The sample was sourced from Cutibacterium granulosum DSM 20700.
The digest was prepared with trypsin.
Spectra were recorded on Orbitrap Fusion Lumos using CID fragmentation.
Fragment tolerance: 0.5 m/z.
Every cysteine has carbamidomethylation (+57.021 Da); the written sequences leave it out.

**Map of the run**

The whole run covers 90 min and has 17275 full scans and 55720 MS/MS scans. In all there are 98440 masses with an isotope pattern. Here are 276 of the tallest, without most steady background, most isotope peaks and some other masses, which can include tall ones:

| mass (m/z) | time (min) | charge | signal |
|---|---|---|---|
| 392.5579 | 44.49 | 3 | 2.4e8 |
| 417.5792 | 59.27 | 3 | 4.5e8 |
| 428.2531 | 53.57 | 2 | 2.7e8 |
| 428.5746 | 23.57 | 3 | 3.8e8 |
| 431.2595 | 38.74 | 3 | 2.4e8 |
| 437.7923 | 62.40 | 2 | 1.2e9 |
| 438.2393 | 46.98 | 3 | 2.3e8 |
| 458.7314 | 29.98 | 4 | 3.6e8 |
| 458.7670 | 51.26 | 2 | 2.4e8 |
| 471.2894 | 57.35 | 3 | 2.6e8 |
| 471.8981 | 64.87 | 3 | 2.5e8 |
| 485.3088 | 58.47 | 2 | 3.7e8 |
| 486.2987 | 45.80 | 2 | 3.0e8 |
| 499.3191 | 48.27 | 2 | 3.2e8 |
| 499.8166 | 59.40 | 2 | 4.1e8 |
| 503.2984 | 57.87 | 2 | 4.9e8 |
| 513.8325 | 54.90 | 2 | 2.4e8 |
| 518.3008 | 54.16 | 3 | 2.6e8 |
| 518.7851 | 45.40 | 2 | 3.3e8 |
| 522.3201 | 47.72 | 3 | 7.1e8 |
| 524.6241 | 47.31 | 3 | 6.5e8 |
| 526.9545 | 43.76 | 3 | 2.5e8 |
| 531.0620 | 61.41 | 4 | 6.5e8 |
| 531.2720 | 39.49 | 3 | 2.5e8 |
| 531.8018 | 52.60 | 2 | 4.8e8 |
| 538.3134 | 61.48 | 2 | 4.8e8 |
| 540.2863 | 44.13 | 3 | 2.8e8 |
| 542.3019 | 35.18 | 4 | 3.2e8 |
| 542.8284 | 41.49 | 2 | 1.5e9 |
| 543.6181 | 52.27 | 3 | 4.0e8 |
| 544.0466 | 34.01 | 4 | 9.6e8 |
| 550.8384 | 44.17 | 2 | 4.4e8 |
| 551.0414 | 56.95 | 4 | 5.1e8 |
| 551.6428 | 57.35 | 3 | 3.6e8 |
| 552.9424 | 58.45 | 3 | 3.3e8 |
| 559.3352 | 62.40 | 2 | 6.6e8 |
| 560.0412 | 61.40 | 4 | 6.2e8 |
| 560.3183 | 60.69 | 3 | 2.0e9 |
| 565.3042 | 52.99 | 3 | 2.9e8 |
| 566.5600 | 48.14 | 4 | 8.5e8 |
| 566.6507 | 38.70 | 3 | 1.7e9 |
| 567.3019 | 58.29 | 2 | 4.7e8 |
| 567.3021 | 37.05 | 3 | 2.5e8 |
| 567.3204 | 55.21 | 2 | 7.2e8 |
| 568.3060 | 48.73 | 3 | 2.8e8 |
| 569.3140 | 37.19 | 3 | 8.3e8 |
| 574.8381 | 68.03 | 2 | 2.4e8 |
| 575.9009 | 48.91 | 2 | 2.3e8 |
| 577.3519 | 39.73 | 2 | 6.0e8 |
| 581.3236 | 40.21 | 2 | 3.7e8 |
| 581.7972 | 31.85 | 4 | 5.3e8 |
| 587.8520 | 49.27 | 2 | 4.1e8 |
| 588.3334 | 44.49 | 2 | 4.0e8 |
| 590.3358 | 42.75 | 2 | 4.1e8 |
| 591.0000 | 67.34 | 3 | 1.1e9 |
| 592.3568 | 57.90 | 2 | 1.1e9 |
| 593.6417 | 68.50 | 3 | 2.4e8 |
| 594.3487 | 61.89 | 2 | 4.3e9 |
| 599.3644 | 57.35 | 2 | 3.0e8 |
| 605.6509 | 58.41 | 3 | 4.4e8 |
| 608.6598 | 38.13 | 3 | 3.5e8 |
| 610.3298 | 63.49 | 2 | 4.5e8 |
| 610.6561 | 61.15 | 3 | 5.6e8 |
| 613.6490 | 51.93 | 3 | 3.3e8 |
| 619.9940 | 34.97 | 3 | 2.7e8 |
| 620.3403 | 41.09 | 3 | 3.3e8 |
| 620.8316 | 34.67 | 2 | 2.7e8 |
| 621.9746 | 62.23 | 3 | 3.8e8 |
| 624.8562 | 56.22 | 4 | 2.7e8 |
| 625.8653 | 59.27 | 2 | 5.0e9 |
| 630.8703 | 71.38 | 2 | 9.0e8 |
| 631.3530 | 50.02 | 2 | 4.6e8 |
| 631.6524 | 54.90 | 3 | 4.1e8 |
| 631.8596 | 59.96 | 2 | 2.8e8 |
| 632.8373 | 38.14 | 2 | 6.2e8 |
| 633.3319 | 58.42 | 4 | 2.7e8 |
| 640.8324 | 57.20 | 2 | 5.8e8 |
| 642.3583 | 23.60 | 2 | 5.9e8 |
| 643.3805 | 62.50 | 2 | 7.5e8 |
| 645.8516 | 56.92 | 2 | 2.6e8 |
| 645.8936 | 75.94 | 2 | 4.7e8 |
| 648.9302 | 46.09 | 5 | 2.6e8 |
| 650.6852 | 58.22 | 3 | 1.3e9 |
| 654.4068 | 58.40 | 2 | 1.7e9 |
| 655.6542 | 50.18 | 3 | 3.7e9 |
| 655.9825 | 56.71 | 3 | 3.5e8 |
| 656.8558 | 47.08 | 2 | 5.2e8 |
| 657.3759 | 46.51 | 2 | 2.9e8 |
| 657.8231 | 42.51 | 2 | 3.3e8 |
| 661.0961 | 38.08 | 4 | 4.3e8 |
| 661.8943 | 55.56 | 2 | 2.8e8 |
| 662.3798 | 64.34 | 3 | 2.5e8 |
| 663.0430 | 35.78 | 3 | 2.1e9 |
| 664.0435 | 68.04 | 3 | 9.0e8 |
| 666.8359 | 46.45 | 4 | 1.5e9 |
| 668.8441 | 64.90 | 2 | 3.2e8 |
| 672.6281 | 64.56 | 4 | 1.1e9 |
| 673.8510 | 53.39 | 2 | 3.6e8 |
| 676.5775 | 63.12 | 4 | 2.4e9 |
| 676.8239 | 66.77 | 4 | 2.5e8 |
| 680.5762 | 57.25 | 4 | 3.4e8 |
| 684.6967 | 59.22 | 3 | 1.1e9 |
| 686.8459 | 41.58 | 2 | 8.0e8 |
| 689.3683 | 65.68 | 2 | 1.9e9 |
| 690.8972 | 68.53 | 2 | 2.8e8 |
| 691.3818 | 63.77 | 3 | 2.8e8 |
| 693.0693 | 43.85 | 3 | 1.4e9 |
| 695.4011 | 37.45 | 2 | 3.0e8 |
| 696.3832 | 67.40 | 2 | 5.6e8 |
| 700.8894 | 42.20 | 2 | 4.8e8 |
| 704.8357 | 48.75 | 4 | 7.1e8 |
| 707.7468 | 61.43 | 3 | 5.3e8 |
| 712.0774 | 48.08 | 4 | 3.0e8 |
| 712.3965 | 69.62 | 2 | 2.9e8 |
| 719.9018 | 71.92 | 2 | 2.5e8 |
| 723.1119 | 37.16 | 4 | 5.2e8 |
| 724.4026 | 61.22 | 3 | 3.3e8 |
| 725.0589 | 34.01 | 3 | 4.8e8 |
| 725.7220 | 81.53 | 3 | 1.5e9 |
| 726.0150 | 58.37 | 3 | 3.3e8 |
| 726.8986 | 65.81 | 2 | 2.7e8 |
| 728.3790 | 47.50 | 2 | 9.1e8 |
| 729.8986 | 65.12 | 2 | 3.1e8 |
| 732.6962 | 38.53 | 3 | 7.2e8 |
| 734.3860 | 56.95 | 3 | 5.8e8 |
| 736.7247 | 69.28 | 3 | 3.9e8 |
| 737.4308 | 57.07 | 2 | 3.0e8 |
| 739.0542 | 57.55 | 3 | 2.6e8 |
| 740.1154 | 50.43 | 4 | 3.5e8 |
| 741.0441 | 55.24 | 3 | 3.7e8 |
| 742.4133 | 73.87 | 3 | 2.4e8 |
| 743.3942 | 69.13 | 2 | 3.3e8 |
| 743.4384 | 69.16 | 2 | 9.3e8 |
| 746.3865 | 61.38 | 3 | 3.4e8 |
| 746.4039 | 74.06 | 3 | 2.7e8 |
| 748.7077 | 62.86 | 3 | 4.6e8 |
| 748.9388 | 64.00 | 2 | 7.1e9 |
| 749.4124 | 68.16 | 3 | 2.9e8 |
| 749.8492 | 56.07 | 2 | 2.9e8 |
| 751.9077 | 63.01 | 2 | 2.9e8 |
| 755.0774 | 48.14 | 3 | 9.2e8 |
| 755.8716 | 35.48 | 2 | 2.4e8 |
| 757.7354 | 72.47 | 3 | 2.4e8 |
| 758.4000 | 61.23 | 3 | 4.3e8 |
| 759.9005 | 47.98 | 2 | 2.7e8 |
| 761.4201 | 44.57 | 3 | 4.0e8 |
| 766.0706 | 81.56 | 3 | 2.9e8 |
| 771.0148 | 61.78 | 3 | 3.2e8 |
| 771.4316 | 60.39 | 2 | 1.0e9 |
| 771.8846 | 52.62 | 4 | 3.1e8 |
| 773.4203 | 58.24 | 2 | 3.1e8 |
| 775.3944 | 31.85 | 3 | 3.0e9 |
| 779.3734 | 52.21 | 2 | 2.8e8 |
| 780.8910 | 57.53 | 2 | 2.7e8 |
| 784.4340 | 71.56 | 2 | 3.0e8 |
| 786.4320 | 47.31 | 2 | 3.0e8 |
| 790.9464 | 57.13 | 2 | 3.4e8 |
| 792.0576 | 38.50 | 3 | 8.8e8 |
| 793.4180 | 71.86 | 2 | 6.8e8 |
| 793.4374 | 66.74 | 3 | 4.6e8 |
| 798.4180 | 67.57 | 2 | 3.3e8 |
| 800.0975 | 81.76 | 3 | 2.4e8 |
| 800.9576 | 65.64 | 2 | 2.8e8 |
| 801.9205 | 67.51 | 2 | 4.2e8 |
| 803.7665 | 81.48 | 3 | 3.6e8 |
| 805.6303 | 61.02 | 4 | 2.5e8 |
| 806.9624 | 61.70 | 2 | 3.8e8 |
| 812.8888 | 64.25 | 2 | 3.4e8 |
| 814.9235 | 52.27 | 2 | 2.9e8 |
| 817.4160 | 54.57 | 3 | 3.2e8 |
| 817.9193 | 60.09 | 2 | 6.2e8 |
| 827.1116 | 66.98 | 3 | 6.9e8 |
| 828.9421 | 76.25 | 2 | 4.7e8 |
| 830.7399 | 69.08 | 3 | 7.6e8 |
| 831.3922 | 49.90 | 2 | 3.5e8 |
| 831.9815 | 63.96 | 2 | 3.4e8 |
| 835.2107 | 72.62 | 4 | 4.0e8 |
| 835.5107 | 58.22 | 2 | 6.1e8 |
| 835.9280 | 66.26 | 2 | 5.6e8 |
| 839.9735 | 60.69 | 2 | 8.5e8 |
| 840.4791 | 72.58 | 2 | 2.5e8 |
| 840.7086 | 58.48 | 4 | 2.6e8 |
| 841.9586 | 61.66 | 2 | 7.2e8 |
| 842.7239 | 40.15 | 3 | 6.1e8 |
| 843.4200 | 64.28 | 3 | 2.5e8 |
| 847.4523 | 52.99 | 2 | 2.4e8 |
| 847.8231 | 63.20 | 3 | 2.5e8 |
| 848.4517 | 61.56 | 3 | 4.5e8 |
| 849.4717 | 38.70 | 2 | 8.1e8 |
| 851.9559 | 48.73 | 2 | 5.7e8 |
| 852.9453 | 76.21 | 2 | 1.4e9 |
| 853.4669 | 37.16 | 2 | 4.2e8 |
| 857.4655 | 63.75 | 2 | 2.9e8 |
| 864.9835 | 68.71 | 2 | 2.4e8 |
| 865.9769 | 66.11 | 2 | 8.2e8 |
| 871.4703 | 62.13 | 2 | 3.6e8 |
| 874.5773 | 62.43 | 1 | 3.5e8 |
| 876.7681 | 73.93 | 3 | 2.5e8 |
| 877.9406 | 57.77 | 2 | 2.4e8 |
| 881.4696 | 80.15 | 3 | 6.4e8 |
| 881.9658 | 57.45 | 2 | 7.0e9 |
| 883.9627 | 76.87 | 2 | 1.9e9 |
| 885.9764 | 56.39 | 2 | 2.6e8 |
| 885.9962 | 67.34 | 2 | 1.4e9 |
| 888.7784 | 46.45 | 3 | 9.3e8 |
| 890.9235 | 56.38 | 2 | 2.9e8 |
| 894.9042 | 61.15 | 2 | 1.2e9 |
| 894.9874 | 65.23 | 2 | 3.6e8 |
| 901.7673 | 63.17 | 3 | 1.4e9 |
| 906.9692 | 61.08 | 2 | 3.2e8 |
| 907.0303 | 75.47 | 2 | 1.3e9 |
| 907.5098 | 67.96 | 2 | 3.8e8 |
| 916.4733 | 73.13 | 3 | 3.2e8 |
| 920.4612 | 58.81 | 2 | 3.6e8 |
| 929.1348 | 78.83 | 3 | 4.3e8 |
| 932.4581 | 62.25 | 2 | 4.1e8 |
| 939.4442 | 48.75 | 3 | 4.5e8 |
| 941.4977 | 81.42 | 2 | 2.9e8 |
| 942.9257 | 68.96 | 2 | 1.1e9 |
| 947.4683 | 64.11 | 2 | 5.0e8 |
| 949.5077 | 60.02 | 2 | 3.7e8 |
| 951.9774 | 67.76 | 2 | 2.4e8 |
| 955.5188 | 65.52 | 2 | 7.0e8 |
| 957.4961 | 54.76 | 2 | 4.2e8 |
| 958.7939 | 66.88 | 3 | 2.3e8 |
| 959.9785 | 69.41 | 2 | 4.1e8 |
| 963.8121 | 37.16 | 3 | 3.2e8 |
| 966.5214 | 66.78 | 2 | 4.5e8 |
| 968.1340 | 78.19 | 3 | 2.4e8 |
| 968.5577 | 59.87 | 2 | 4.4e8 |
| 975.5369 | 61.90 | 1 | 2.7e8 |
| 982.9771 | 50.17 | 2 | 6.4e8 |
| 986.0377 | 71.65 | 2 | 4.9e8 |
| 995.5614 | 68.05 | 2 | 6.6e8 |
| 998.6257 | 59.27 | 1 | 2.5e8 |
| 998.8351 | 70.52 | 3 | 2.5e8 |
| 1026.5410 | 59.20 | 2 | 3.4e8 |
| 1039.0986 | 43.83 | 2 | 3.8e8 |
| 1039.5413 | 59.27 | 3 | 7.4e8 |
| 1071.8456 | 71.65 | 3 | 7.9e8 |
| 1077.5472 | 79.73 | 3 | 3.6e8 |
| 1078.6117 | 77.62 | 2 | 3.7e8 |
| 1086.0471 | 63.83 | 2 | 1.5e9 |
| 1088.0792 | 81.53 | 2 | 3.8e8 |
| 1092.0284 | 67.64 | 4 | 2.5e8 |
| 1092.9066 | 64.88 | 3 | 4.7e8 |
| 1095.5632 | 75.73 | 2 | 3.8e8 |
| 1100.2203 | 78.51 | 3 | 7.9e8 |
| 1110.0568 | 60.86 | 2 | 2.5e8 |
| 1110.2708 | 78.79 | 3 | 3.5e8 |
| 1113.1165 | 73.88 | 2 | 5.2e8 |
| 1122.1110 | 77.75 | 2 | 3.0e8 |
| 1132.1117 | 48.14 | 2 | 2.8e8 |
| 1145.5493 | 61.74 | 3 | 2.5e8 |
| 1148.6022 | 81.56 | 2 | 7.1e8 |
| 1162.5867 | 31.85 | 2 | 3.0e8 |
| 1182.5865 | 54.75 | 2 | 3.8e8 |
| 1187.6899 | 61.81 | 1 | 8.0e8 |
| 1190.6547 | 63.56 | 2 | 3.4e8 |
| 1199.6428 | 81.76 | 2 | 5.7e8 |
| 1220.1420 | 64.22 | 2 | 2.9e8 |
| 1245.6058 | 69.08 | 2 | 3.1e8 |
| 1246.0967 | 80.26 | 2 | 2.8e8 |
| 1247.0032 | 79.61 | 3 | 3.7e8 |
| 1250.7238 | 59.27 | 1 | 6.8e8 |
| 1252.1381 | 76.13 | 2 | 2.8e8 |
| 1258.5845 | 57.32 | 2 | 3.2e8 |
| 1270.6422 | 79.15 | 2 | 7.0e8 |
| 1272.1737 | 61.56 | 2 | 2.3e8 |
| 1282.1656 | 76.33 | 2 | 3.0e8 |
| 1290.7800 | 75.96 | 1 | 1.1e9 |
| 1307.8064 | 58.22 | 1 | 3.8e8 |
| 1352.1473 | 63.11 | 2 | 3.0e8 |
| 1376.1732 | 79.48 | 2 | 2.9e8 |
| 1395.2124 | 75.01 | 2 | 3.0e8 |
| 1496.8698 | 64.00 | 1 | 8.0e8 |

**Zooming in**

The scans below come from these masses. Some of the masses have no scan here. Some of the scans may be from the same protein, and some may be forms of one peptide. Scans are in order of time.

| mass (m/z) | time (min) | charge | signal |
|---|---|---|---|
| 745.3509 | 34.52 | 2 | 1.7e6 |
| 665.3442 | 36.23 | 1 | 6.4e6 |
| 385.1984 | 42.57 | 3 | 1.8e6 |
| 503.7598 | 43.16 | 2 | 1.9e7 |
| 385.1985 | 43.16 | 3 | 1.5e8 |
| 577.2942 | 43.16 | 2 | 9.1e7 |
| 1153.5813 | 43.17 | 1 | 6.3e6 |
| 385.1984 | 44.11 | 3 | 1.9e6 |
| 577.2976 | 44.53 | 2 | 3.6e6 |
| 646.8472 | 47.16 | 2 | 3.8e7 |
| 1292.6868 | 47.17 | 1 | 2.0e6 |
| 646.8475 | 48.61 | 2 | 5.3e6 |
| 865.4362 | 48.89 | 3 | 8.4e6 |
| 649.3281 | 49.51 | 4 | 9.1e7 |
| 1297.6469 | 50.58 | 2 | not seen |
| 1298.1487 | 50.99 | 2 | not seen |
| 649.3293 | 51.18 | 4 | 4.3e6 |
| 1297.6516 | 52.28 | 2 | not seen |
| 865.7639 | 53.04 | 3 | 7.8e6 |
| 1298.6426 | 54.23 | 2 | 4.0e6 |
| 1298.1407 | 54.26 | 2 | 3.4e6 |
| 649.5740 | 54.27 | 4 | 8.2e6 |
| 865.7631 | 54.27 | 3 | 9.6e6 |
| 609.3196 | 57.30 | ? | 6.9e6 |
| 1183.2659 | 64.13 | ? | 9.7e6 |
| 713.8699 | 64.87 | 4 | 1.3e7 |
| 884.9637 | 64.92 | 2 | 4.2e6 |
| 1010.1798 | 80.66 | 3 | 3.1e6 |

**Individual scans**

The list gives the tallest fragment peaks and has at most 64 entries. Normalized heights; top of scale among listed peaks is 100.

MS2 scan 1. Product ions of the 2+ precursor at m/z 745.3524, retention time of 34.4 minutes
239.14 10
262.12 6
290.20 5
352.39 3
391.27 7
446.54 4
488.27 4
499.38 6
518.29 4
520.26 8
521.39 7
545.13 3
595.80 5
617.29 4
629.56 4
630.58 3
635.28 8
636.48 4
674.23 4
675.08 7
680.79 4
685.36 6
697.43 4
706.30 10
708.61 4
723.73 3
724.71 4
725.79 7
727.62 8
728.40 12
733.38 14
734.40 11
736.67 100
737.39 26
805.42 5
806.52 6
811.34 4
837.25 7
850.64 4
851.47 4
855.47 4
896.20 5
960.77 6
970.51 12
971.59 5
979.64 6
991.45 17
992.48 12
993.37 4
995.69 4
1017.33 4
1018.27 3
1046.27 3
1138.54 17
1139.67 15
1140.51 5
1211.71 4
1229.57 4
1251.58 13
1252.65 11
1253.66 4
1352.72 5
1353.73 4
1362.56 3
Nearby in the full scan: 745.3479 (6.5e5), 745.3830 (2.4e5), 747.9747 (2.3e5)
Fragment ions: y2 (262.12); y3 (391.27); y4 (520.26); y5 (635.28); y6 (706.30); y7 (805.42); y9 (991.45); y10 (1138.54); y11 (1251.58); y12 (1352.72); b2 (239.14); b4 (499.38); b6 (685.36); b8 (855.47); b9 (970.51); parent-H2O 2+ (736.67); y5 isotope (636.48); b9 isotope (971.59); y9 isotope (992.48); y11 isotope (1252.65); y12 isotope (1353.73)
Best hit: HTIFGEVADEESR - 0.99
Protein: Peptidyl-prolyl cis-trans isomerase (L860_01795, A0A9X5LV52)

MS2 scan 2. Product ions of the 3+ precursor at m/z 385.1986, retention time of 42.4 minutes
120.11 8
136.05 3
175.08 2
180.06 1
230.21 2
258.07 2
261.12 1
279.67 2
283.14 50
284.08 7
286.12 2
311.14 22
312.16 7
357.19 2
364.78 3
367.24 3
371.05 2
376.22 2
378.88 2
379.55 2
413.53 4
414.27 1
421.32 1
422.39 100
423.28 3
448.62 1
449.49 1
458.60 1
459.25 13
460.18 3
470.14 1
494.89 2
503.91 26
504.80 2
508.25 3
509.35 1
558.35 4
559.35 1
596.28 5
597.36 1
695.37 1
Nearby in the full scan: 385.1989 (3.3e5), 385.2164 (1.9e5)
Fragment ions: y1 (175.08); y3 (459.25); y3 2+ (230.21); y4 (558.35); y4 2+ (279.67); y6 2+ (364.78); y7 2+ (422.39); y8 2+ (503.91); b2 (311.14); b5 (596.28); b6 (695.37); y8-H2O 2+ (494.89); a2 (283.14); Imm-Y (136.05); y3 isotope (460.18); y4 isotope (559.35); b5 isotope (597.36)
Best hit: FYDGLVFHR - 0.99
Protein: Peptidyl-prolyl cis-trans isomerase (L860_01795, A0A9X5LV52)

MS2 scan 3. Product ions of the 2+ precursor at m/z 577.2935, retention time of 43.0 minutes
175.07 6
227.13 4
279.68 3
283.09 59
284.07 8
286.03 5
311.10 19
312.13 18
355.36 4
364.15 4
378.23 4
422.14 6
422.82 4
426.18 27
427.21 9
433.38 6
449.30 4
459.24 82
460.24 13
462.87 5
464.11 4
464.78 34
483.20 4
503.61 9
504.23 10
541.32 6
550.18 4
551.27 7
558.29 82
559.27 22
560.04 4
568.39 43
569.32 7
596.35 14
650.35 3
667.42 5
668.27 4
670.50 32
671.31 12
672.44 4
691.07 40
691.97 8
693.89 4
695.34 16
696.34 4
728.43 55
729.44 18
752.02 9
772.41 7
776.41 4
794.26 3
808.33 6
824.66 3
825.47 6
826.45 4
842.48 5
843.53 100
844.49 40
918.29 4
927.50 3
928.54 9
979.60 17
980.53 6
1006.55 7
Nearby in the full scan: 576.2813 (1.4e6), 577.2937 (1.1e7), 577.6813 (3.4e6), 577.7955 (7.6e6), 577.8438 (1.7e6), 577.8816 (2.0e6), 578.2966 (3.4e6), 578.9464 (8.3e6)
The same neutral mass as scan 2, at another charge. Shared peaks include scan 2's b2, b5, b6, y1, y3, y4, y4 2+ and y8 2+.
Fragment ions: y1 (175.07); y3 (459.24); y4 (558.29); y4 2+ (279.68); y6 (728.43); y7 (843.53); y8 (1006.55); y8 2+ (504.23); b2 (311.10); b3 (426.18); b4 (483.20); b5 (596.35); b6 (695.34); b7 (842.48); b8 (979.60); y4-NH3 (541.32); y7-H2O (825.47); a2 (283.09); parent-H2O 2+ (568.39); b3 isotope (427.21); y3 isotope (460.24); y4 isotope (559.27); b6 isotope (696.34); y6 isotope (729.44); y7 isotope (844.49); b8 isotope (980.53)
Best hit: FYDGLVFHR - 0.99
Protein: Peptidyl-prolyl cis-trans isomerase (L860_01795, A0A9X5LV52)

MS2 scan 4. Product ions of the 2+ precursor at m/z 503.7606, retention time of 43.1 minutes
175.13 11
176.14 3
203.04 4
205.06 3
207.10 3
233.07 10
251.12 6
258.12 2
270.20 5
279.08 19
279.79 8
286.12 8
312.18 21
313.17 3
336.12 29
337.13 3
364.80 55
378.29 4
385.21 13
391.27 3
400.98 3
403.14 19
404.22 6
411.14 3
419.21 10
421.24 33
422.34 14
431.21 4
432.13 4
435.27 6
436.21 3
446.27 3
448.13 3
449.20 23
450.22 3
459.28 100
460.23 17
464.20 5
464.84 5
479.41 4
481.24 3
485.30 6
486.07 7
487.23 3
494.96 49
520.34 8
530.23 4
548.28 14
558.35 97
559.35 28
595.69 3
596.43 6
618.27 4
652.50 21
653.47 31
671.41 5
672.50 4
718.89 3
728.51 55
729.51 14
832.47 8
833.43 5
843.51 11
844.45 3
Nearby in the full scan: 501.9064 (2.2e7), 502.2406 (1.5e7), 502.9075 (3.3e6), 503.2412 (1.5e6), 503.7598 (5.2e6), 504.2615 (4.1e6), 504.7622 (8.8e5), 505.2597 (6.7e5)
Relative to scan 3, this peptide measures about 147.07 Da lighter. The two peak together, so the shorter may have broken off the longer in the ion source. Shared peaks include scan 3's y1, y3, y4, y6 and y7. Shifted by that mass: that scan's b3 to 279.08 (b2 here), b4 to 336.12 (b3 here), b5 to 449.20 (b4 here), b6 to 548.28 (b5 here), b8 to 832.47 (b7 here).
Fragment ions: y1 (175.13); y2 (312.18); y3 (459.28); y4 (558.35); y5 (671.41); y6 (728.51); y6 2+ (364.80); y7 (843.51); b2 (279.08); b3 (336.12); b4 (449.20); b5 (548.28); b7 (832.47); b4-H2O (431.21); b5-H2O (530.23); a2 (251.12); parent-H2O 2+ (494.96); b4 isotope (450.22); y3 isotope (460.23); y4 isotope (559.35); y6 isotope (729.51); b7 isotope (833.43); y7 isotope (844.45)
Best hit: YDGLVFHR - 0.99
Protein: Peptidyl-prolyl cis-trans isomerase (L860_01795, A0A9X5LV52)

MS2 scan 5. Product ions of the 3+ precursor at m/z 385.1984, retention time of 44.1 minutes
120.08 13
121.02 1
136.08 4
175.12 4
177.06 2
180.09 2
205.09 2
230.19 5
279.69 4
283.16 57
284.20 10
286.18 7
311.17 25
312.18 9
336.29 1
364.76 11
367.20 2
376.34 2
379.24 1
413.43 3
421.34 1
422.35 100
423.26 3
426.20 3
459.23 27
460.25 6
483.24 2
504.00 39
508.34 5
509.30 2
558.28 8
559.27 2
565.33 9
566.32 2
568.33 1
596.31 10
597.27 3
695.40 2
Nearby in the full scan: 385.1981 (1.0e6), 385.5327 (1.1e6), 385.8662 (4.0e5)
The same precursor as scan 2, but 2 min later. Shared peaks include that scan's y1, y3, y3 2+, y4, y4 2+, y6 2+, y7 2+ and y8 2+.
Fragment ions: y1 (175.12); y2 (312.18); y3 (459.23); y3 2+ (230.19); y4 (558.28); y4 2+ (279.69); y6 2+ (364.76); y7 2+ (422.35); y8 2+ (504.00); b2 (311.17); b3 (426.20); b5 (596.31); b6 (695.40); a2 (283.16); Imm-F (120.08); Imm-Y (136.08); y3 isotope (460.25); y4 isotope (559.27); b5 isotope (597.27)
Best hit: FYDGLVFHR - 0.99
Protein: Peptidyl-prolyl cis-trans isomerase (L860_01795, A0A9X5LV52)

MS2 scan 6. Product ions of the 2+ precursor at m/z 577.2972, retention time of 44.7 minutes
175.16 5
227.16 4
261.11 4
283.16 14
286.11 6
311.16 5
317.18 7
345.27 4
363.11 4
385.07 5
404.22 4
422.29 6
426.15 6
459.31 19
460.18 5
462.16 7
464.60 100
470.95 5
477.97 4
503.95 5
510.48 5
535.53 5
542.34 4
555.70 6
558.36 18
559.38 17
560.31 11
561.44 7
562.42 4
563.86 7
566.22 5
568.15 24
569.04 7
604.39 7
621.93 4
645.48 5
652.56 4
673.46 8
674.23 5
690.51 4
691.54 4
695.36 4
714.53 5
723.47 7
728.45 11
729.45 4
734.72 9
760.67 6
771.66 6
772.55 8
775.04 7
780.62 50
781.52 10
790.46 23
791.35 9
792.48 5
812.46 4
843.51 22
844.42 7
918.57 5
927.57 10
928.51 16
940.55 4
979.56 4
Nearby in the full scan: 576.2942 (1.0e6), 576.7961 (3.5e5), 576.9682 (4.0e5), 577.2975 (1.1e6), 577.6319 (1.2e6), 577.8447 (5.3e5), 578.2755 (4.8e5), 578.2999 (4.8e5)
The same neutral mass as scan 2, in a different charge state, but 2 min later. The peaks in common include scan 2's b2, b6, y1, y3 and y4.
Fragment ions: y1 (175.16); y3 (459.31); y4 (558.36); y6 (728.45); y7 (843.51); b2 (311.16); b3 (426.15); b6 (695.36); b8 (979.56); a2 (283.16); parent-H2O 2+ (568.15); y3 isotope (460.18); y6 isotope (729.45); y7 isotope (844.42)
Best hit: FYDGLVFHR - 0.90
Protein: Peptidyl-prolyl cis-trans isomerase (L860_01795, A0A9X5LV52)

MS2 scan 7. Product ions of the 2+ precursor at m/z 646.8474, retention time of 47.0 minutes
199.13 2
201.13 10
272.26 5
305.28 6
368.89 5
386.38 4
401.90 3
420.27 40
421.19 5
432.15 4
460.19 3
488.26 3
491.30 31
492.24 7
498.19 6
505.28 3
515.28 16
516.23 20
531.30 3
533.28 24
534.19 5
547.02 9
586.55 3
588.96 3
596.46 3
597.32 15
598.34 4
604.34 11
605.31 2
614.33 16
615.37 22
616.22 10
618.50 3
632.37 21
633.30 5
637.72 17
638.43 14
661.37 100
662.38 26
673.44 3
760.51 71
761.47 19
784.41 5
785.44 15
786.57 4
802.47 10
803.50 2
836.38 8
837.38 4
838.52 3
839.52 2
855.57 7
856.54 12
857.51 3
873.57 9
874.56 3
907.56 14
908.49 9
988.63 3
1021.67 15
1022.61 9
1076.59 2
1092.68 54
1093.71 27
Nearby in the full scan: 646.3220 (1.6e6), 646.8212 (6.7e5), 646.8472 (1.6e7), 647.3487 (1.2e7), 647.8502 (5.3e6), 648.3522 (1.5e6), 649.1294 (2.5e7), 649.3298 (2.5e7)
Fragment ions: y3 (305.28); y4 (420.27); y5 (491.30); y6 (604.34); y7 (661.37); y8 (760.51); y9 (907.56); y10 (1021.67); y11 (1092.68); y11 2+ (547.02); y12 2+ (596.46); b2 (201.13); b3 (272.26); b4 (386.38); b5 (533.28); b6 (632.37); b8 (802.47); b9 (873.57); b10 (988.63); b5-H2O (515.28); b5-NH3 (516.23); b6-H2O (614.33); b6-NH3 (615.37); b8-H2O (784.41); b8-NH3 (785.44); b9-H2O (855.57); b9-NH3 (856.54); a5 (505.28); parent-H2O 2+ (637.72); y4 isotope (421.19); y5 isotope (492.24); b5 isotope (534.19); y6 isotope (605.31); b6-NH3 isotope (616.22); b6 isotope (633.30); y7 isotope (662.38); y8 isotope (761.47); b8-NH3 isotope (786.57); b8 isotope (803.50); b9-NH3 isotope (857.51); b9 isotope (874.56); y9 isotope (908.49); y10 isotope (1022.61); y11 isotope (1093.71)
Best hit: TVANFVGLAN[+0.9840]GTK - 0.98
Protein: Peptidyl-prolyl cis-trans isomerase (L860_01795, A0A9X5LV52)

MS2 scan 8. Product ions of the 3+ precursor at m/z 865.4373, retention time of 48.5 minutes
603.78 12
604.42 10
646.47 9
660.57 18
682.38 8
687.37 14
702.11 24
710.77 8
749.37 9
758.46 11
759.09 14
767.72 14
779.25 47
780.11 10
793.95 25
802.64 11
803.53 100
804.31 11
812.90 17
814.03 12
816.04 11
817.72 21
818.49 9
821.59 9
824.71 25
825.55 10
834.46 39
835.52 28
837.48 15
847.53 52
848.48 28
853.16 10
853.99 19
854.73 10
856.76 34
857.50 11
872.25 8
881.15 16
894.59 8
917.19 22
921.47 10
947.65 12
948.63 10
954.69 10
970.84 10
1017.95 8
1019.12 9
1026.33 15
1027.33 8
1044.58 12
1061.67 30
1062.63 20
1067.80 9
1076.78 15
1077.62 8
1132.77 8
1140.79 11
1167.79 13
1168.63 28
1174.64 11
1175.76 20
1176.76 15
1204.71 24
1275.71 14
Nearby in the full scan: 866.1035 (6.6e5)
Fragment ions: y6 (687.37); y7 (834.46); y8 (947.65); y9 (1061.67); y10 (1174.64); y11 (1275.71); y20 2+ (1132.77); y21 3+ (779.25); b7 (682.38); b12 2+ (603.78); b13 2+ (660.57); b14 2+ (710.77); b15 2+ (767.72); b16 2+ (824.71); b17 2+ (881.15); b18 2+ (954.69); b19 2+ (1019.12); b20 2+ (1076.78); b21 2+ (1140.79); y9 isotope (1062.63)
Best hit: ASTATLHTNHGDITLNLFEDQAPK - 0.99
Protein: Peptidyl-prolyl cis-trans isomerase (L860_01795, A0A9X5LV52)

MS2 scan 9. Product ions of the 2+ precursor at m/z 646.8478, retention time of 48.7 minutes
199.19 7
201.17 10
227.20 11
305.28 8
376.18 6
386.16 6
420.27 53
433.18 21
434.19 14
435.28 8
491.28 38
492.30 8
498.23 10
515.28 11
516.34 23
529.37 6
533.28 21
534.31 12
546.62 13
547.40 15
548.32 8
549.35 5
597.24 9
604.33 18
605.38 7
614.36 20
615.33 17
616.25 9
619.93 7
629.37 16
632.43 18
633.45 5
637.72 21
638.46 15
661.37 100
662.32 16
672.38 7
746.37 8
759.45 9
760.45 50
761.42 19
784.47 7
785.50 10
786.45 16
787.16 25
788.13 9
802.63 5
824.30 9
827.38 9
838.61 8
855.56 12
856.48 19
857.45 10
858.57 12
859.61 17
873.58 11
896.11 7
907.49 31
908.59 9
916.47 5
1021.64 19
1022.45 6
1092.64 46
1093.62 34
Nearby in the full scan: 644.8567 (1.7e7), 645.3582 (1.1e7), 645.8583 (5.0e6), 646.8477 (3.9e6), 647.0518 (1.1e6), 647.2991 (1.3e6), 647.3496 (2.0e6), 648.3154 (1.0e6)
The same precursor as scan 7, but 2 min later. The peaks in common include that scan's y4, y5, y6, y7, y8, y9, y10 and y11.
Fragment ions: y3 (305.28); y4 (420.27); y5 (491.28); y6 (604.33); y7 (661.37); y8 (760.45); y9 (907.49); y10 (1021.64); y11 (1092.64); b2 (201.17); b4 (386.16); b5 (533.28); b6 (632.43); b8 (802.63); b9 (873.58); b5-H2O (515.28); b5-NH3 (516.34); b6-H2O (614.36); b7-NH3 (672.38); b8-H2O (784.47); b8-NH3 (785.50); b9-H2O (855.56); b9-NH3 (856.48); y5 isotope (492.30); y6 isotope (605.38); b6 isotope (633.45); y7 isotope (662.32); y8 isotope (761.42); b9-NH3 isotope (857.45); y9 isotope (908.59); y10 isotope (1022.45); y11 isotope (1093.62)
Best hit: TVANFVGLAN[+0.9840]GTK - 0.95
Protein: Peptidyl-prolyl cis-trans isomerase (L860_01795, A0A9X5LV52)

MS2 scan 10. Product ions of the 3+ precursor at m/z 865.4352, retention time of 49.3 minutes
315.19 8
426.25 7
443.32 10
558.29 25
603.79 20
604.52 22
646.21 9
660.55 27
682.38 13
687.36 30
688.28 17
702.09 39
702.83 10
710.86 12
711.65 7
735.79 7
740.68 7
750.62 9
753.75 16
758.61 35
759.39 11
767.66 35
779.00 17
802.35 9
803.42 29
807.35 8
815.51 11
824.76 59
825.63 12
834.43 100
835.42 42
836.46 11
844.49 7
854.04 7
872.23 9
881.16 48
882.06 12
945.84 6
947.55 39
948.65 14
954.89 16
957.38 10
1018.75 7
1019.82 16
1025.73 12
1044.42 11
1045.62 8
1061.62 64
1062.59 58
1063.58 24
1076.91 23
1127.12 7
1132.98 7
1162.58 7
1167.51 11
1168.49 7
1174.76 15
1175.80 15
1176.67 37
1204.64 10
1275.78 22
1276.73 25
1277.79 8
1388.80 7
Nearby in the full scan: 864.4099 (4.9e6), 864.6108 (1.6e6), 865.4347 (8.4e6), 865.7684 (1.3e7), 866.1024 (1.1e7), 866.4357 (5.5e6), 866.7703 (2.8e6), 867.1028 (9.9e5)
The same precursor as scan 8. The peaks in common include scan 8's b20 2+, y6, y7, y8, y9, y10, y11 and y20 2+.
Fragment ions: y3 (315.19); y4 (443.32); y5 (558.29); y6 (687.36); y7 (834.43); y8 (947.55); y9 (1061.62); y10 (1174.76); y11 (1275.78); y12 (1388.80); y17 2+ (957.38); y18 2+ (1025.73); y20 2+ (1132.98); b7 (682.38); b12 2+ (603.79); b13 2+ (660.55); b14 2+ (710.86); b15 2+ (767.66); b16 2+ (824.76); b17 2+ (881.16); b18 2+ (954.89); b20 2+ (1076.91); y4-NH3 (426.25); b14-H2O 2+ (702.09); b15-H2O 2+ (758.61); b16-H2O 2+ (815.51); b17-H2O 2+ (872.23); y6 isotope (688.28); y7 isotope (835.42); y8 isotope (948.65)
Best hit: ASTATLHTNHGDITLNLFEDQAPK - 0.99
Protein: Peptidyl-prolyl cis-trans isomerase (L860_01795, A0A9X5LV52)

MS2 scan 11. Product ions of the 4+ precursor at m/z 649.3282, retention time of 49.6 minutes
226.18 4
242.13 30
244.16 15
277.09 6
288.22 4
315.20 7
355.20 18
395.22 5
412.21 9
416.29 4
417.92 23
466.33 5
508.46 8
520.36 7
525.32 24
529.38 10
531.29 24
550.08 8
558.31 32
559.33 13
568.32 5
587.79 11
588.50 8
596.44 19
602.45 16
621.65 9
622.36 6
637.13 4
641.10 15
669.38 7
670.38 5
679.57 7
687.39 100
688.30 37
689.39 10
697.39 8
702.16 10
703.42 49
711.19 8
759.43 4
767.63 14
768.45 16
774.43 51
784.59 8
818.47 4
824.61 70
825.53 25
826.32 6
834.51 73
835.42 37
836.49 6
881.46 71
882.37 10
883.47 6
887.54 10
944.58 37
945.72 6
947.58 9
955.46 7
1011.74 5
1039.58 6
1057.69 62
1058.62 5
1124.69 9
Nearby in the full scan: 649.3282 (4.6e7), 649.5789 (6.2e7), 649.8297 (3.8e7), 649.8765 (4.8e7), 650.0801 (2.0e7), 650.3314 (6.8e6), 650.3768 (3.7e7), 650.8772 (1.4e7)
The same neutral mass as scan 10, in a different charge state and at about the same time. Recurring here: scan 10's b14 2+, b15 2+, b16 2+, y3, y5, y6, y7 and y8.
Fragment ions: y2 (244.16); y3 (315.20); y5 (558.31); y6 (687.39); y7 (834.51); y7 2+ (417.92); y8 (947.58); y9 2+ (531.29); b14 2+ (711.19); b15 2+ (767.63); b16 2+ (824.61); b22 3+ (784.59); y2-H2O (226.18); y6-H2O (669.38); b3-H2O (242.13); b14-H2O 2+ (702.16); y10 2+ or b17 3+ (587.79); y5 isotope (559.33); y6 isotope (688.30); y7 isotope (835.42)
Best hit: ASTATLHTNHGDITLNLFEDQAPK - 0.90
Protein: Peptidyl-prolyl cis-trans isomerase (L860_01795, A0A9X5LV52)

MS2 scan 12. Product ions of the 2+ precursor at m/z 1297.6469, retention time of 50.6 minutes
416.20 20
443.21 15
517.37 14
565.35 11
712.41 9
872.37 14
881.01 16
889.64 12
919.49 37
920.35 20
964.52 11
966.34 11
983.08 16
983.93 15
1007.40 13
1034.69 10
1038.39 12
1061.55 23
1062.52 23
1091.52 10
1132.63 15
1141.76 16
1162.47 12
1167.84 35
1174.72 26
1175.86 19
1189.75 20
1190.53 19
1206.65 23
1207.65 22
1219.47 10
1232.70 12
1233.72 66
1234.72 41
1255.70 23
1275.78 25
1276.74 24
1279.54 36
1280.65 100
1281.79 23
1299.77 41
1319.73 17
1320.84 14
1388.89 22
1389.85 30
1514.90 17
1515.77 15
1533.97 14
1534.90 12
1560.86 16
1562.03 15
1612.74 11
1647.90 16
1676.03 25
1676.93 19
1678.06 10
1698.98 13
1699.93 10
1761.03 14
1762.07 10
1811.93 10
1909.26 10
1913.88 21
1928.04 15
Same neutral mass as scan 10, in a different charge state. Shared peaks include scan 10's b17 2+, y4, y9, y10, y11, y12 and y20 2+.
Fragment ions: y4 (443.21); y9 (1061.55); y10 (1174.72); y11 (1275.78); y12 (1388.89); y14 (1560.86); y16 (1811.93); y20 2+ (1132.63); b10 (1034.69); b11 (1091.52); b12 (1206.65); b13 (1319.73); b15 (1533.97); b16 (1647.90); b17 (1761.03); b17 2+ (881.01); a6 (517.37); y10 isotope (1175.86); y11 isotope (1276.74); b13 isotope (1320.84); b15 isotope (1534.90); y14 isotope (1562.03); b17 isotope (1762.07)
Best hit: ASTATLHTNHGDITLNLFEDQAPK - 0.99
Protein: Peptidyl-prolyl cis-trans isomerase (L860_01795, A0A9X5LV52)

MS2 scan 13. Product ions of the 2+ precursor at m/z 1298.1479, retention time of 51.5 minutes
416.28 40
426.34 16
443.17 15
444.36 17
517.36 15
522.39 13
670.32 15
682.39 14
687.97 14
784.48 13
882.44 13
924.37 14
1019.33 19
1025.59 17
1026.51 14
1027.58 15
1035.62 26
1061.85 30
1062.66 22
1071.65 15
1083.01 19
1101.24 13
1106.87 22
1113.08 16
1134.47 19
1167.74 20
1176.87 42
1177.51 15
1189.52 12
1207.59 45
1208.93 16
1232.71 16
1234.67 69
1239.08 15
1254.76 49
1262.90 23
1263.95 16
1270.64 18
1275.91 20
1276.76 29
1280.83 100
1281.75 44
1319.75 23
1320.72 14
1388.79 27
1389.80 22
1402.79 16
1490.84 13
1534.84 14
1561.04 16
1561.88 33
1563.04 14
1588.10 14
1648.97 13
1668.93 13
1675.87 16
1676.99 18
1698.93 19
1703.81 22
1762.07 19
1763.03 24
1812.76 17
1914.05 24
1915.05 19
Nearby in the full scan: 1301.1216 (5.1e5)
Relative to scan 8, the neutral mass is about 0.99 Da heavier. Recurring here: that scan's b7, y9 and y11.
Fragment ions: y4 (443.17); y9 (1061.85); y11 (1275.91); y12 (1388.79); y14 (1561.04); y16 (1812.76); y17 (1914.05); y23 2+ (1262.90); b7 (682.39); b10 (1035.62); b12 (1207.59); b15 (1534.84); b16 (1648.97); b17 (1762.07); b22 2+ (1176.87); y4-NH3 (426.34); y6-NH3 (670.32); b12-H2O (1189.52); a6 (517.36); y9 isotope (1062.66); y12 isotope (1389.80); b17 isotope (1763.03); y17 isotope (1915.05)
Best hit: ASTATLHTN[+0.9840]HGDITLNLFEDQAPK - 0.75
Protein: Peptidyl-prolyl cis-trans isomerase (L860_01795, A0A9X5LV52), if the peptide is right

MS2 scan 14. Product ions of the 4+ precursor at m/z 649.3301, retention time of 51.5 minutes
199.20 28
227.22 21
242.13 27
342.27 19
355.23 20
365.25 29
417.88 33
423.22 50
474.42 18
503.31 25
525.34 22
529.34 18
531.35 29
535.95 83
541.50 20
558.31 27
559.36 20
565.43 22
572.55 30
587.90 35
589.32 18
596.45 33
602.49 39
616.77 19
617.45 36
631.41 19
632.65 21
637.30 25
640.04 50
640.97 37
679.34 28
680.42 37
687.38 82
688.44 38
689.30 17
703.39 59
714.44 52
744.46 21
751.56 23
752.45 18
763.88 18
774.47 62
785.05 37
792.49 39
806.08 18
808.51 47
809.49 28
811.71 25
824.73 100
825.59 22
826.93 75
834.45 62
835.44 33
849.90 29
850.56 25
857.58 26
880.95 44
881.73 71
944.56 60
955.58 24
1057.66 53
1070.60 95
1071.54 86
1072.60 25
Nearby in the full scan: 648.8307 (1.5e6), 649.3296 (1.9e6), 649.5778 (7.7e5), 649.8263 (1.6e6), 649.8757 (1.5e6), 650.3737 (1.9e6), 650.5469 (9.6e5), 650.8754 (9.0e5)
Same neutral mass as scan 8, in a different charge state, but 3 min later. The peaks in common include scan 8's b16 2+, b17 2+, y6 and y7.
Fragment ions: y5 (558.31); y6 (687.38); y7 (834.45); y7 2+ (417.88); y9 2+ (531.35); y15 2+ (849.90); b16 2+ (824.73); b17 2+ (880.95); y2-NH3 (227.22); b3-H2O (242.13); y8 2+ or b14 3+ (474.42); b17 3+ or y10 2+ (587.90); y6 isotope (688.44); y7 isotope (835.44)
Best hit: ASTATLHTNHGDITLNLFEDQAPK - 0.90
Protein: Peptidyl-prolyl cis-trans isomerase (L860_01795, A0A9X5LV52)

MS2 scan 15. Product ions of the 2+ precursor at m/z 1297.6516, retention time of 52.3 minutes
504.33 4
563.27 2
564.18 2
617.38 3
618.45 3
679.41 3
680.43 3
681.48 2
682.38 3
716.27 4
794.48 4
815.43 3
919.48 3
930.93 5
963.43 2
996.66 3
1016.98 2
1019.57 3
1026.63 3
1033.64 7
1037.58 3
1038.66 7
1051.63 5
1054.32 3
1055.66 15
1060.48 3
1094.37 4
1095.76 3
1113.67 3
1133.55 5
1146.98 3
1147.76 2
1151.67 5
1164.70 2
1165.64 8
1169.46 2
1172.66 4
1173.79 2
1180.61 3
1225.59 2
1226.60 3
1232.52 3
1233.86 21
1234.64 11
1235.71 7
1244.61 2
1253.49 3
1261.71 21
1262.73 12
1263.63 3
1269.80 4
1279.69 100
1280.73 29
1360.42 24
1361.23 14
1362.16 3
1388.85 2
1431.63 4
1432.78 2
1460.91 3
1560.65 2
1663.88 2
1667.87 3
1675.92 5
Fragment ions: y12 (1388.85); y14 (1560.65); b7 (682.38)
Best hit: ASTATLHTNHGDITLNLFEDQAPK - 0.60
Protein: Peptidyl-prolyl cis-trans isomerase (L860_01795, A0A9X5LV52), if the peptide is right

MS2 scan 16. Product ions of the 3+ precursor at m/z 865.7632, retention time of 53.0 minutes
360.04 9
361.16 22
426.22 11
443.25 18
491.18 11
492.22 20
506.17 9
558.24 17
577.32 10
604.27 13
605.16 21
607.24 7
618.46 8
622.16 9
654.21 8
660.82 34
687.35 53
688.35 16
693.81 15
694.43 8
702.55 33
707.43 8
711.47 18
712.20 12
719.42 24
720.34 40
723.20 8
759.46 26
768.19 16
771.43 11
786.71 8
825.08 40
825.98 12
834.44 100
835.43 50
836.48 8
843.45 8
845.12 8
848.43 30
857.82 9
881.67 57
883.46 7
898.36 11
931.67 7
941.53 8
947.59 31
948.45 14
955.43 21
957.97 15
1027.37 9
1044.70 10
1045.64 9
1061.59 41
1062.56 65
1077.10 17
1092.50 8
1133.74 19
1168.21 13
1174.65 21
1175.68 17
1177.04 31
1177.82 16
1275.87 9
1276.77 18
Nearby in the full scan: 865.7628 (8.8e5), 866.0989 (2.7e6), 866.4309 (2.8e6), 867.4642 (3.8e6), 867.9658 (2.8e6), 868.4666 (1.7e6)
Relative to scan 14, this peptide measures about 0.98 Da heavier. Shared peaks include scan 14's b16 2+, y5, y6 and y7.
Fragment ions: y4 (443.25); y5 (558.24); y6 (687.35); y7 (834.44); y8 (947.59); y9 (1061.59); y10 (1174.65); y16 3+ (605.16); b11 (1092.50); b12 2+ (604.27); b13 2+ (660.82); b14 2+ (711.47); b15 2+ (768.19); b16 2+ (825.08); b17 2+ (881.67); b20 2+ (1077.10); b22 2+ (1177.04); y4-NH3 (426.22); b14-H2O 2+ (702.55); y6 isotope (688.35); y7 isotope (835.43); y8 isotope (948.45); y10 isotope (1175.68)
Best hit: ASTATLHTN[+0.9840]HGDITLNLFEDQAPK - 0.80
Protein: Peptidyl-prolyl cis-trans isomerase (L860_01795, A0A9X5LV52), if the peptide is right

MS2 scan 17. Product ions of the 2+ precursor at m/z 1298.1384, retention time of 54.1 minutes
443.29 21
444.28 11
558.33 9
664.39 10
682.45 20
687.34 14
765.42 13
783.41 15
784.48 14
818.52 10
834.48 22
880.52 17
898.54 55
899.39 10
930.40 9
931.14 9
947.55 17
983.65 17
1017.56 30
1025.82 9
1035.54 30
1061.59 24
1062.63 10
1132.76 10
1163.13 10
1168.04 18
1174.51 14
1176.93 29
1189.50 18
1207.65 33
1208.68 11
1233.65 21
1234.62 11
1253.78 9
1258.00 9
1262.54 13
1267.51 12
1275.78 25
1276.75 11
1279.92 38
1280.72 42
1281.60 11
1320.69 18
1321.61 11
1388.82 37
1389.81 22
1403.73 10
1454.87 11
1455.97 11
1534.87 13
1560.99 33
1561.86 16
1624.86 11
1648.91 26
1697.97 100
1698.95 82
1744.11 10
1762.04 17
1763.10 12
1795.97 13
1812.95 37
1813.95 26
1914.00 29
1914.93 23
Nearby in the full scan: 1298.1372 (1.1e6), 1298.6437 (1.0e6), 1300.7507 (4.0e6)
Against scan 14, the neutral mass is about 0.97 Da heavier. Recurring here: that scan's y5, y6 and y7.
Fragment ions: y4 (443.29); y5 (558.33); y6 (687.34); y7 (834.48); y8 (947.55); y9 (1061.59); y11 (1275.78); y12 (1388.82); y14 (1560.99); y15 (1697.97); y16 (1812.95); y17 (1914.00); b7 (682.45); b8 (783.41); b9 (898.54); b10 (1035.54); b12 (1207.65); b13 (1320.69); b15 (1534.87); b16 (1648.91); b17 (1762.04); y16-NH3 (1795.97); b7-H2O (664.39); b8-H2O (765.42); b9-H2O (880.52); b10-H2O (1017.56); b14-H2O (1403.73); b9 isotope (899.39); y9 isotope (1062.63); b12 isotope (1208.68); y11 isotope (1276.75); b13 isotope (1321.61); y12 isotope (1389.81); y14 isotope (1561.86); y15 isotope (1698.95); b17 isotope (1763.10); y16 isotope (1813.95); y17 isotope (1914.93)
Best hit: ASTATLHTN[+0.9840]HGDITLNLFEDQAPK - 0.99
Protein: Peptidyl-prolyl cis-trans isomerase (L860_01795, A0A9X5LV52)

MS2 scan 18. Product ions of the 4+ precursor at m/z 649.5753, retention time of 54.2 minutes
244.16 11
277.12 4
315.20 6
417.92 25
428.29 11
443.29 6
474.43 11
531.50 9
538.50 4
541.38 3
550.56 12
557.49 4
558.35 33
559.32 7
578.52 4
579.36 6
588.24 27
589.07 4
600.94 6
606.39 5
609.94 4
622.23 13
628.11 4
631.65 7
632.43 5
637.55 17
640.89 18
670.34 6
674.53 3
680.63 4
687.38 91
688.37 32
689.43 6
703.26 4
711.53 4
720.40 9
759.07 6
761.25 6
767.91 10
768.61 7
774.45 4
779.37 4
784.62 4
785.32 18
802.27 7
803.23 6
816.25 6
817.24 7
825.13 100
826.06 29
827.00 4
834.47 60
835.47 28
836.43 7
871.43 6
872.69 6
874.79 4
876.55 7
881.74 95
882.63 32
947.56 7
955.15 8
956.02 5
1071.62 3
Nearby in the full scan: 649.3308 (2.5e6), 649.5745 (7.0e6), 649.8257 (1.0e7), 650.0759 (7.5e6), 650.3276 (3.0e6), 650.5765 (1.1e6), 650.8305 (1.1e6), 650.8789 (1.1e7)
The same neutral mass as scan 17, in a different charge state and at about the same time. Shared peaks include that scan's y4, y5, y6, y7 and y8.
Fragment ions: y2 (244.16); y3 (315.20); y4 (443.29); y5 (558.35); y6 (687.38); y7 (834.47); y7 2+ (417.92); y8 (947.56); y8 2+ (474.43); y9 2+ (531.50); b14 2+ (711.53); b15 2+ (767.91); b16 2+ (825.13); b16 3+ (550.56); b17 2+ (881.74); b18 2+ (955.15); y6-NH3 (670.34); b17 3+ or y10 2+ (588.24); y5 isotope (559.32); y6 isotope (688.37); y7 isotope (835.47)
Best hit: ASTATLHTN[+0.9840]HGDITLNLFEDQAPK - 0.60; ASTATLHTNHGDITLN[+0.9840]LFEDQAPK - 0.05
Same sequence; the site is what is uncertain.
Protein: Peptidyl-prolyl cis-trans isomerase (L860_01795, A0A9X5LV52), if the peptide is right

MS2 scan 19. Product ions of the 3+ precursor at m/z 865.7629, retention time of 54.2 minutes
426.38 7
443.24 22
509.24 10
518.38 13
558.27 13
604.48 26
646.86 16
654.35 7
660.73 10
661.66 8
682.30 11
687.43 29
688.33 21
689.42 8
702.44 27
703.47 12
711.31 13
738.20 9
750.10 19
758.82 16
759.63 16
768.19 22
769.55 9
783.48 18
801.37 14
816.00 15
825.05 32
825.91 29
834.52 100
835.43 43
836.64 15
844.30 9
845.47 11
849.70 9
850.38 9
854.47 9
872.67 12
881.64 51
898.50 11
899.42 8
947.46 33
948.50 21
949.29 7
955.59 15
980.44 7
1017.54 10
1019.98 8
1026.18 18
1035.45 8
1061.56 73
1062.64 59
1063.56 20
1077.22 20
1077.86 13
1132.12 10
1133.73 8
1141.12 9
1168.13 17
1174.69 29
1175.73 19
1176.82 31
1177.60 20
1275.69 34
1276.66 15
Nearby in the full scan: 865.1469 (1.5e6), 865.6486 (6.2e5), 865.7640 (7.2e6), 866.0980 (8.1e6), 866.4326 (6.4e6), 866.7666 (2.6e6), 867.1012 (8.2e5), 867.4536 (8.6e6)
Same neutral mass as scan 17, at another charge and at about the same time. Shared peaks include scan 17's b10, y4, y5, y6, y7, y8, y9 and y11.
Fragment ions: y4 (443.24); y5 (558.27); y6 (687.43); y7 (834.52); y8 (947.46); y9 (1061.56); y10 (1174.69); y11 (1275.69); y15 2+ (849.70); y18 2+ (1026.18); b7 (682.30); b8 (783.48); b9 (898.50); b10 (1035.45); b10 2+ (518.38); b12 2+ (604.48); b14 2+ (711.31); b15 2+ (768.19); b16 2+ (825.05); b17 2+ (881.64); b20 2+ (1077.22); b21 2+ (1141.12); b22 2+ (1176.82); y4-NH3 (426.38); b14-H2O 2+ (702.44); b16-H2O 2+ (816.00); b17-H2O 2+ (872.67); b21-H2O 2+ (1132.12); a7 (654.35); y7 isotope (835.43); y8 isotope (948.50); y9 isotope (1062.64); y10 isotope (1175.73); y11 isotope (1276.66)
Best hit: ASTATLHTN[+0.9840]HGDITLNLFEDQAPK - 0.95
Protein: Peptidyl-prolyl cis-trans isomerase (L860_01795, A0A9X5LV52)

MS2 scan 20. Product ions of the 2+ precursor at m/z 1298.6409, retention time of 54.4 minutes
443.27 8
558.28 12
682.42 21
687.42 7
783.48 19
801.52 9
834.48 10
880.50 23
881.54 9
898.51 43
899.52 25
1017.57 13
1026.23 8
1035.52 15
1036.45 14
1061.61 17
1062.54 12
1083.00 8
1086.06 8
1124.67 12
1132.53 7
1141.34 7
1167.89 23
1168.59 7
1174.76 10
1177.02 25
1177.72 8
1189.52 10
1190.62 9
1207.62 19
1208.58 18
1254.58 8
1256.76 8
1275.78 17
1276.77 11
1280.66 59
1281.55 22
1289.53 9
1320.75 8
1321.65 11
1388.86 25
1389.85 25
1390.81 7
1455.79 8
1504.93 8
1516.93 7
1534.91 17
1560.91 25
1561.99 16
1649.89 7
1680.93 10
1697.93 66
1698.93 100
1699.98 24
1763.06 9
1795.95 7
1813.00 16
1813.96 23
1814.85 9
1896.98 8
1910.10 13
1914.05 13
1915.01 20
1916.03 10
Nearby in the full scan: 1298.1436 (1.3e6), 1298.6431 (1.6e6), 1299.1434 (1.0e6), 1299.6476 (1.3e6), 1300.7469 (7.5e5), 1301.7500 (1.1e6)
Fragment ions: y4 (443.27); y5 (558.28); y6 (687.42); y7 (834.48); y9 (1061.61); y10 (1174.76); y11 (1275.78); y12 (1388.86); y14 (1560.91); y15 (1697.93); y16 (1813.00); y17 (1914.05); y18 2+ (1026.23); y21 2+ (1168.59); b7 (682.42); b8 (783.48); b9 (898.51); b10 (1035.52); b12 (1207.62); b13 (1320.75); b15 (1534.91); b21 2+ (1141.34); y15-NH3 (1680.93); y16-NH3 (1795.95); y17-NH3 (1896.98); b9-H2O (880.50); b10-H2O (1017.57); b12-H2O (1189.52); b15-H2O (1516.93); parent-H2O 2+ (1289.53); b9 isotope (899.52); y9 isotope (1062.54); b12 isotope (1208.58); y11 isotope (1276.77); y12 isotope (1389.85); y14 isotope (1561.99)
Best hit: ASTATLHTN[+0.9840]HGDITLNLFEDQAPK selected as M+1 - 0.60; ASTATLHTN[+0.9840]HGDITLN[+0.9840]LFEDQAPK - 0.25
Deamidation and a 13C precursor both add about 1 Da.
Protein: Peptidyl-prolyl cis-trans isomerase (L860_01795, A0A9X5LV52)

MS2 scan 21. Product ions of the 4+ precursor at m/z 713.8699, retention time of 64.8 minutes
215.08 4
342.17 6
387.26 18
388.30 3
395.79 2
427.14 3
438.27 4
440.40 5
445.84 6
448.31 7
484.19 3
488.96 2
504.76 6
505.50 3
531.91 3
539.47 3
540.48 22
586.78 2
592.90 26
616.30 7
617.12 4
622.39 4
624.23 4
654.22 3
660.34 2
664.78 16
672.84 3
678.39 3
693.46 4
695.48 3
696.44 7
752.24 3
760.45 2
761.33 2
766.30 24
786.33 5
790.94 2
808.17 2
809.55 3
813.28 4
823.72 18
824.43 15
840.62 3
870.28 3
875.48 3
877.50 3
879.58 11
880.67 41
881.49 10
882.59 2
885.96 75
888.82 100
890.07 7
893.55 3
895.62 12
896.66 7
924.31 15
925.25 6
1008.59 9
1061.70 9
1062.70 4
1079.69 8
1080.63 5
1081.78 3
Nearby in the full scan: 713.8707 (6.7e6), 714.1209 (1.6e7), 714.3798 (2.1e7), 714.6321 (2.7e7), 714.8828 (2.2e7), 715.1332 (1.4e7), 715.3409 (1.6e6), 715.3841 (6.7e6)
Fragment ions: -
Best hit: no reliable match

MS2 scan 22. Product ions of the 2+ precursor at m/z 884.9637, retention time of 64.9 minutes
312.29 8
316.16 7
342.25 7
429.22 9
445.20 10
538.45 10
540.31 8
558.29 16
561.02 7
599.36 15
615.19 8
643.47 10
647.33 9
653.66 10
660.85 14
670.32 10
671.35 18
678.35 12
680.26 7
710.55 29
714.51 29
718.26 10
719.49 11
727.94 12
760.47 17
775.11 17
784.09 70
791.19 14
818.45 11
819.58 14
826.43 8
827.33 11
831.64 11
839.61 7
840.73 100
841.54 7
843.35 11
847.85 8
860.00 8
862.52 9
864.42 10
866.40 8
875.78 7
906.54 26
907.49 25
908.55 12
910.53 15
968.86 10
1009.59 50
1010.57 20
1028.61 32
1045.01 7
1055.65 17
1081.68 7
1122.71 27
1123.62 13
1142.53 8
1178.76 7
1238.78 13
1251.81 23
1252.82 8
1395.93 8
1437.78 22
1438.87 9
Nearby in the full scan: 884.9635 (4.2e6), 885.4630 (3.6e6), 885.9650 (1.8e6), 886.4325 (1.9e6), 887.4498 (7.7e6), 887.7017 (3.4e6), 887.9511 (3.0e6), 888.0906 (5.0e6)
Fragment ions: y6 (647.33); y7 (760.47); y10 (1055.65); y15 2+ (819.58); b5 (599.36); b6 (714.51); b8 (910.53); b9 (1009.59); b10 (1122.71); b11 (1251.81); b13 (1437.78); b13 2+ (719.49); b14 2+ (784.09); b15 2+ (840.73); b9 isotope (1010.57); b10 isotope (1123.62); b11 isotope (1252.82); b13 isotope (1438.87)
Best hit: MDRPVDPVVIESVEIA - 0.99
Protein: Peptidyl-prolyl cis-trans isomerase (L860_01795, A0A9X5LV52)

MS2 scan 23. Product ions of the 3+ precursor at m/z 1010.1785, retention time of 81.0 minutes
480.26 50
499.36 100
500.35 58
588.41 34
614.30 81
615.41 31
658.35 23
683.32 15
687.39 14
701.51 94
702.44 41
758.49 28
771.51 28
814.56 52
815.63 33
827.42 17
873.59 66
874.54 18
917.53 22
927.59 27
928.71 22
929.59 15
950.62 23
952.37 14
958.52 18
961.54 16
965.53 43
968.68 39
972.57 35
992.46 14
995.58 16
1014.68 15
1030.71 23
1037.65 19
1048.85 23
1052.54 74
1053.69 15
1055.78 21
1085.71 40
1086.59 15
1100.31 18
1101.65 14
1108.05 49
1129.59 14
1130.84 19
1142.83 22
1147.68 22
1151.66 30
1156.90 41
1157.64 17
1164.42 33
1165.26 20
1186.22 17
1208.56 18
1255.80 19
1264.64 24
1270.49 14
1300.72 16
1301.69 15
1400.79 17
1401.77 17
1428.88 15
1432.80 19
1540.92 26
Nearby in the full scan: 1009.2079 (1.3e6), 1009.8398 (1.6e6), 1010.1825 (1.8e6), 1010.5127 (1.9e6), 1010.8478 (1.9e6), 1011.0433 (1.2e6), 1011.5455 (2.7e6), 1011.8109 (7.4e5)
Fragment ions: y4 (588.41); y5 (701.51); y6 (814.56); y13 (1401.77); y22 2+ (1151.66); b11 2+ (614.30); b22 2+ (1108.05); b23 2+ (1164.42); b27 3+ (952.37); a7 (827.42); a12 (1300.72); y5 isotope (702.44)
Best hit: YPTQ[+0.9840]HVQSLDGTADLSGIGMAALLHYLR - 0.45; YPTQHVQ[+0.9840]SLDGTADLSGIGMAALLHYLR - 0.20; YPTQHVQSLDGTADLSGIGMAALLHYLR selected as M+1 - 0.05
Protein: Cutinase (H641_04104, U1FD36), if the peptide is right

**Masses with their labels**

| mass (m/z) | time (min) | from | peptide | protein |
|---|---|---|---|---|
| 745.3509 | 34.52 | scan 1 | HTIFGEVADEESR | Peptidyl-prolyl cis-trans isomerase (A0A9X5LV52) |
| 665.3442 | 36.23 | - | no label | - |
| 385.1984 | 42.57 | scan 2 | FYDGLVFHR | Peptidyl-prolyl cis-trans isomerase (A0A9X5LV52) |
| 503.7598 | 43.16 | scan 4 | YDGLVFHR | Peptidyl-prolyl cis-trans isomerase (A0A9X5LV52) |
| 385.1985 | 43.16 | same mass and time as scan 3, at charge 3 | FYDGLVFHR | Peptidyl-prolyl cis-trans isomerase (A0A9X5LV52) |
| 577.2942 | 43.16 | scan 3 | FYDGLVFHR | Peptidyl-prolyl cis-trans isomerase (A0A9X5LV52) |
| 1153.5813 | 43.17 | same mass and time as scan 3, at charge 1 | FYDGLVFHR | Peptidyl-prolyl cis-trans isomerase (A0A9X5LV52) |
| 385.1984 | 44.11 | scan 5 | FYDGLVFHR | Peptidyl-prolyl cis-trans isomerase (A0A9X5LV52) |
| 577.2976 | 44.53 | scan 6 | FYDGLVFHR | Peptidyl-prolyl cis-trans isomerase (A0A9X5LV52) |
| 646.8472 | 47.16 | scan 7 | TVANFVGLAN[+0.9840]GTK | Peptidyl-prolyl cis-trans isomerase (A0A9X5LV52) |
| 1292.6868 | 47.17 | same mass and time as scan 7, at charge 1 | TVANFVGLAN[+0.9840]GTK | Peptidyl-prolyl cis-trans isomerase (A0A9X5LV52) |
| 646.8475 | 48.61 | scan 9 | TVANFVGLAN[+0.9840]GTK | Peptidyl-prolyl cis-trans isomerase (A0A9X5LV52) |
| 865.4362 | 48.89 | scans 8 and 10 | ASTATLHTNHGDITLNLFEDQAPK | Peptidyl-prolyl cis-trans isomerase (A0A9X5LV52) |
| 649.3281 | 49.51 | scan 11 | ASTATLHTNHGDITLNLFEDQAPK | Peptidyl-prolyl cis-trans isomerase (A0A9X5LV52) |
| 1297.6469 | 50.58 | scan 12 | ASTATLHTNHGDITLNLFEDQAPK | Peptidyl-prolyl cis-trans isomerase (A0A9X5LV52) |
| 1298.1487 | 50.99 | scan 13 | ASTATLHTN[+0.9840]HGDITLNLFEDQAPK (uncertain) | Peptidyl-prolyl cis-trans isomerase (A0A9X5LV52), if the peptide is right |
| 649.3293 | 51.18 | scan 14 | ASTATLHTNHGDITLNLFEDQAPK | Peptidyl-prolyl cis-trans isomerase (A0A9X5LV52) |
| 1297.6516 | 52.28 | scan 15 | ASTATLHTNHGDITLNLFEDQAPK (uncertain) | Peptidyl-prolyl cis-trans isomerase (A0A9X5LV52), if the peptide is right |
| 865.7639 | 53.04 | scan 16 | ASTATLHTN[+0.9840]HGDITLNLFEDQAPK (uncertain) | Peptidyl-prolyl cis-trans isomerase (A0A9X5LV52), if the peptide is right |
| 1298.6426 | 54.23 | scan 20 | ASTATLHTN[+0.9840]HGDITLNLFEDQAPK selected as M+1 (uncertain) | Peptidyl-prolyl cis-trans isomerase (A0A9X5LV52) |
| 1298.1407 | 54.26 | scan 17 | ASTATLHTN[+0.9840]HGDITLNLFEDQAPK | Peptidyl-prolyl cis-trans isomerase (A0A9X5LV52) |
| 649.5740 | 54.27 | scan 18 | ASTATLHTN[+0.9840]HGDITLNLFEDQAPK (uncertain) | Peptidyl-prolyl cis-trans isomerase (A0A9X5LV52), if the peptide is right |
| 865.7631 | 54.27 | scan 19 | ASTATLHTN[+0.9840]HGDITLNLFEDQAPK | Peptidyl-prolyl cis-trans isomerase (A0A9X5LV52) |
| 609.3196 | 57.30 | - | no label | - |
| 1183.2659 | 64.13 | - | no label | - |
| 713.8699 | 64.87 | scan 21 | no label | - |
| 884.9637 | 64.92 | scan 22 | MDRPVDPVVIESVEIA | Peptidyl-prolyl cis-trans isomerase (A0A9X5LV52) |
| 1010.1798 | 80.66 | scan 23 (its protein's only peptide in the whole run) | YPTQ[+0.9840]HVQSLDGTADLSGIGMAALLHYLR (only a guess) | Cutinase (U1FD36), if the peptide is right (rests on one peptide) |

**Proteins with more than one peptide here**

- Scans 1, 2, 3, 4, 5, 6, 7, 8, 9, 10, 11, 12, 14, 17, 19, 20 and 22: 6 peptides of Peptidyl-prolyl cis-trans isomerase (L860_01795, A0A9X5LV52). These scans cover residues 2-38, 53-61, 129-141 and 155-170 of its 170 residues. Scans 13, 15, 16 and 18 may belong here too.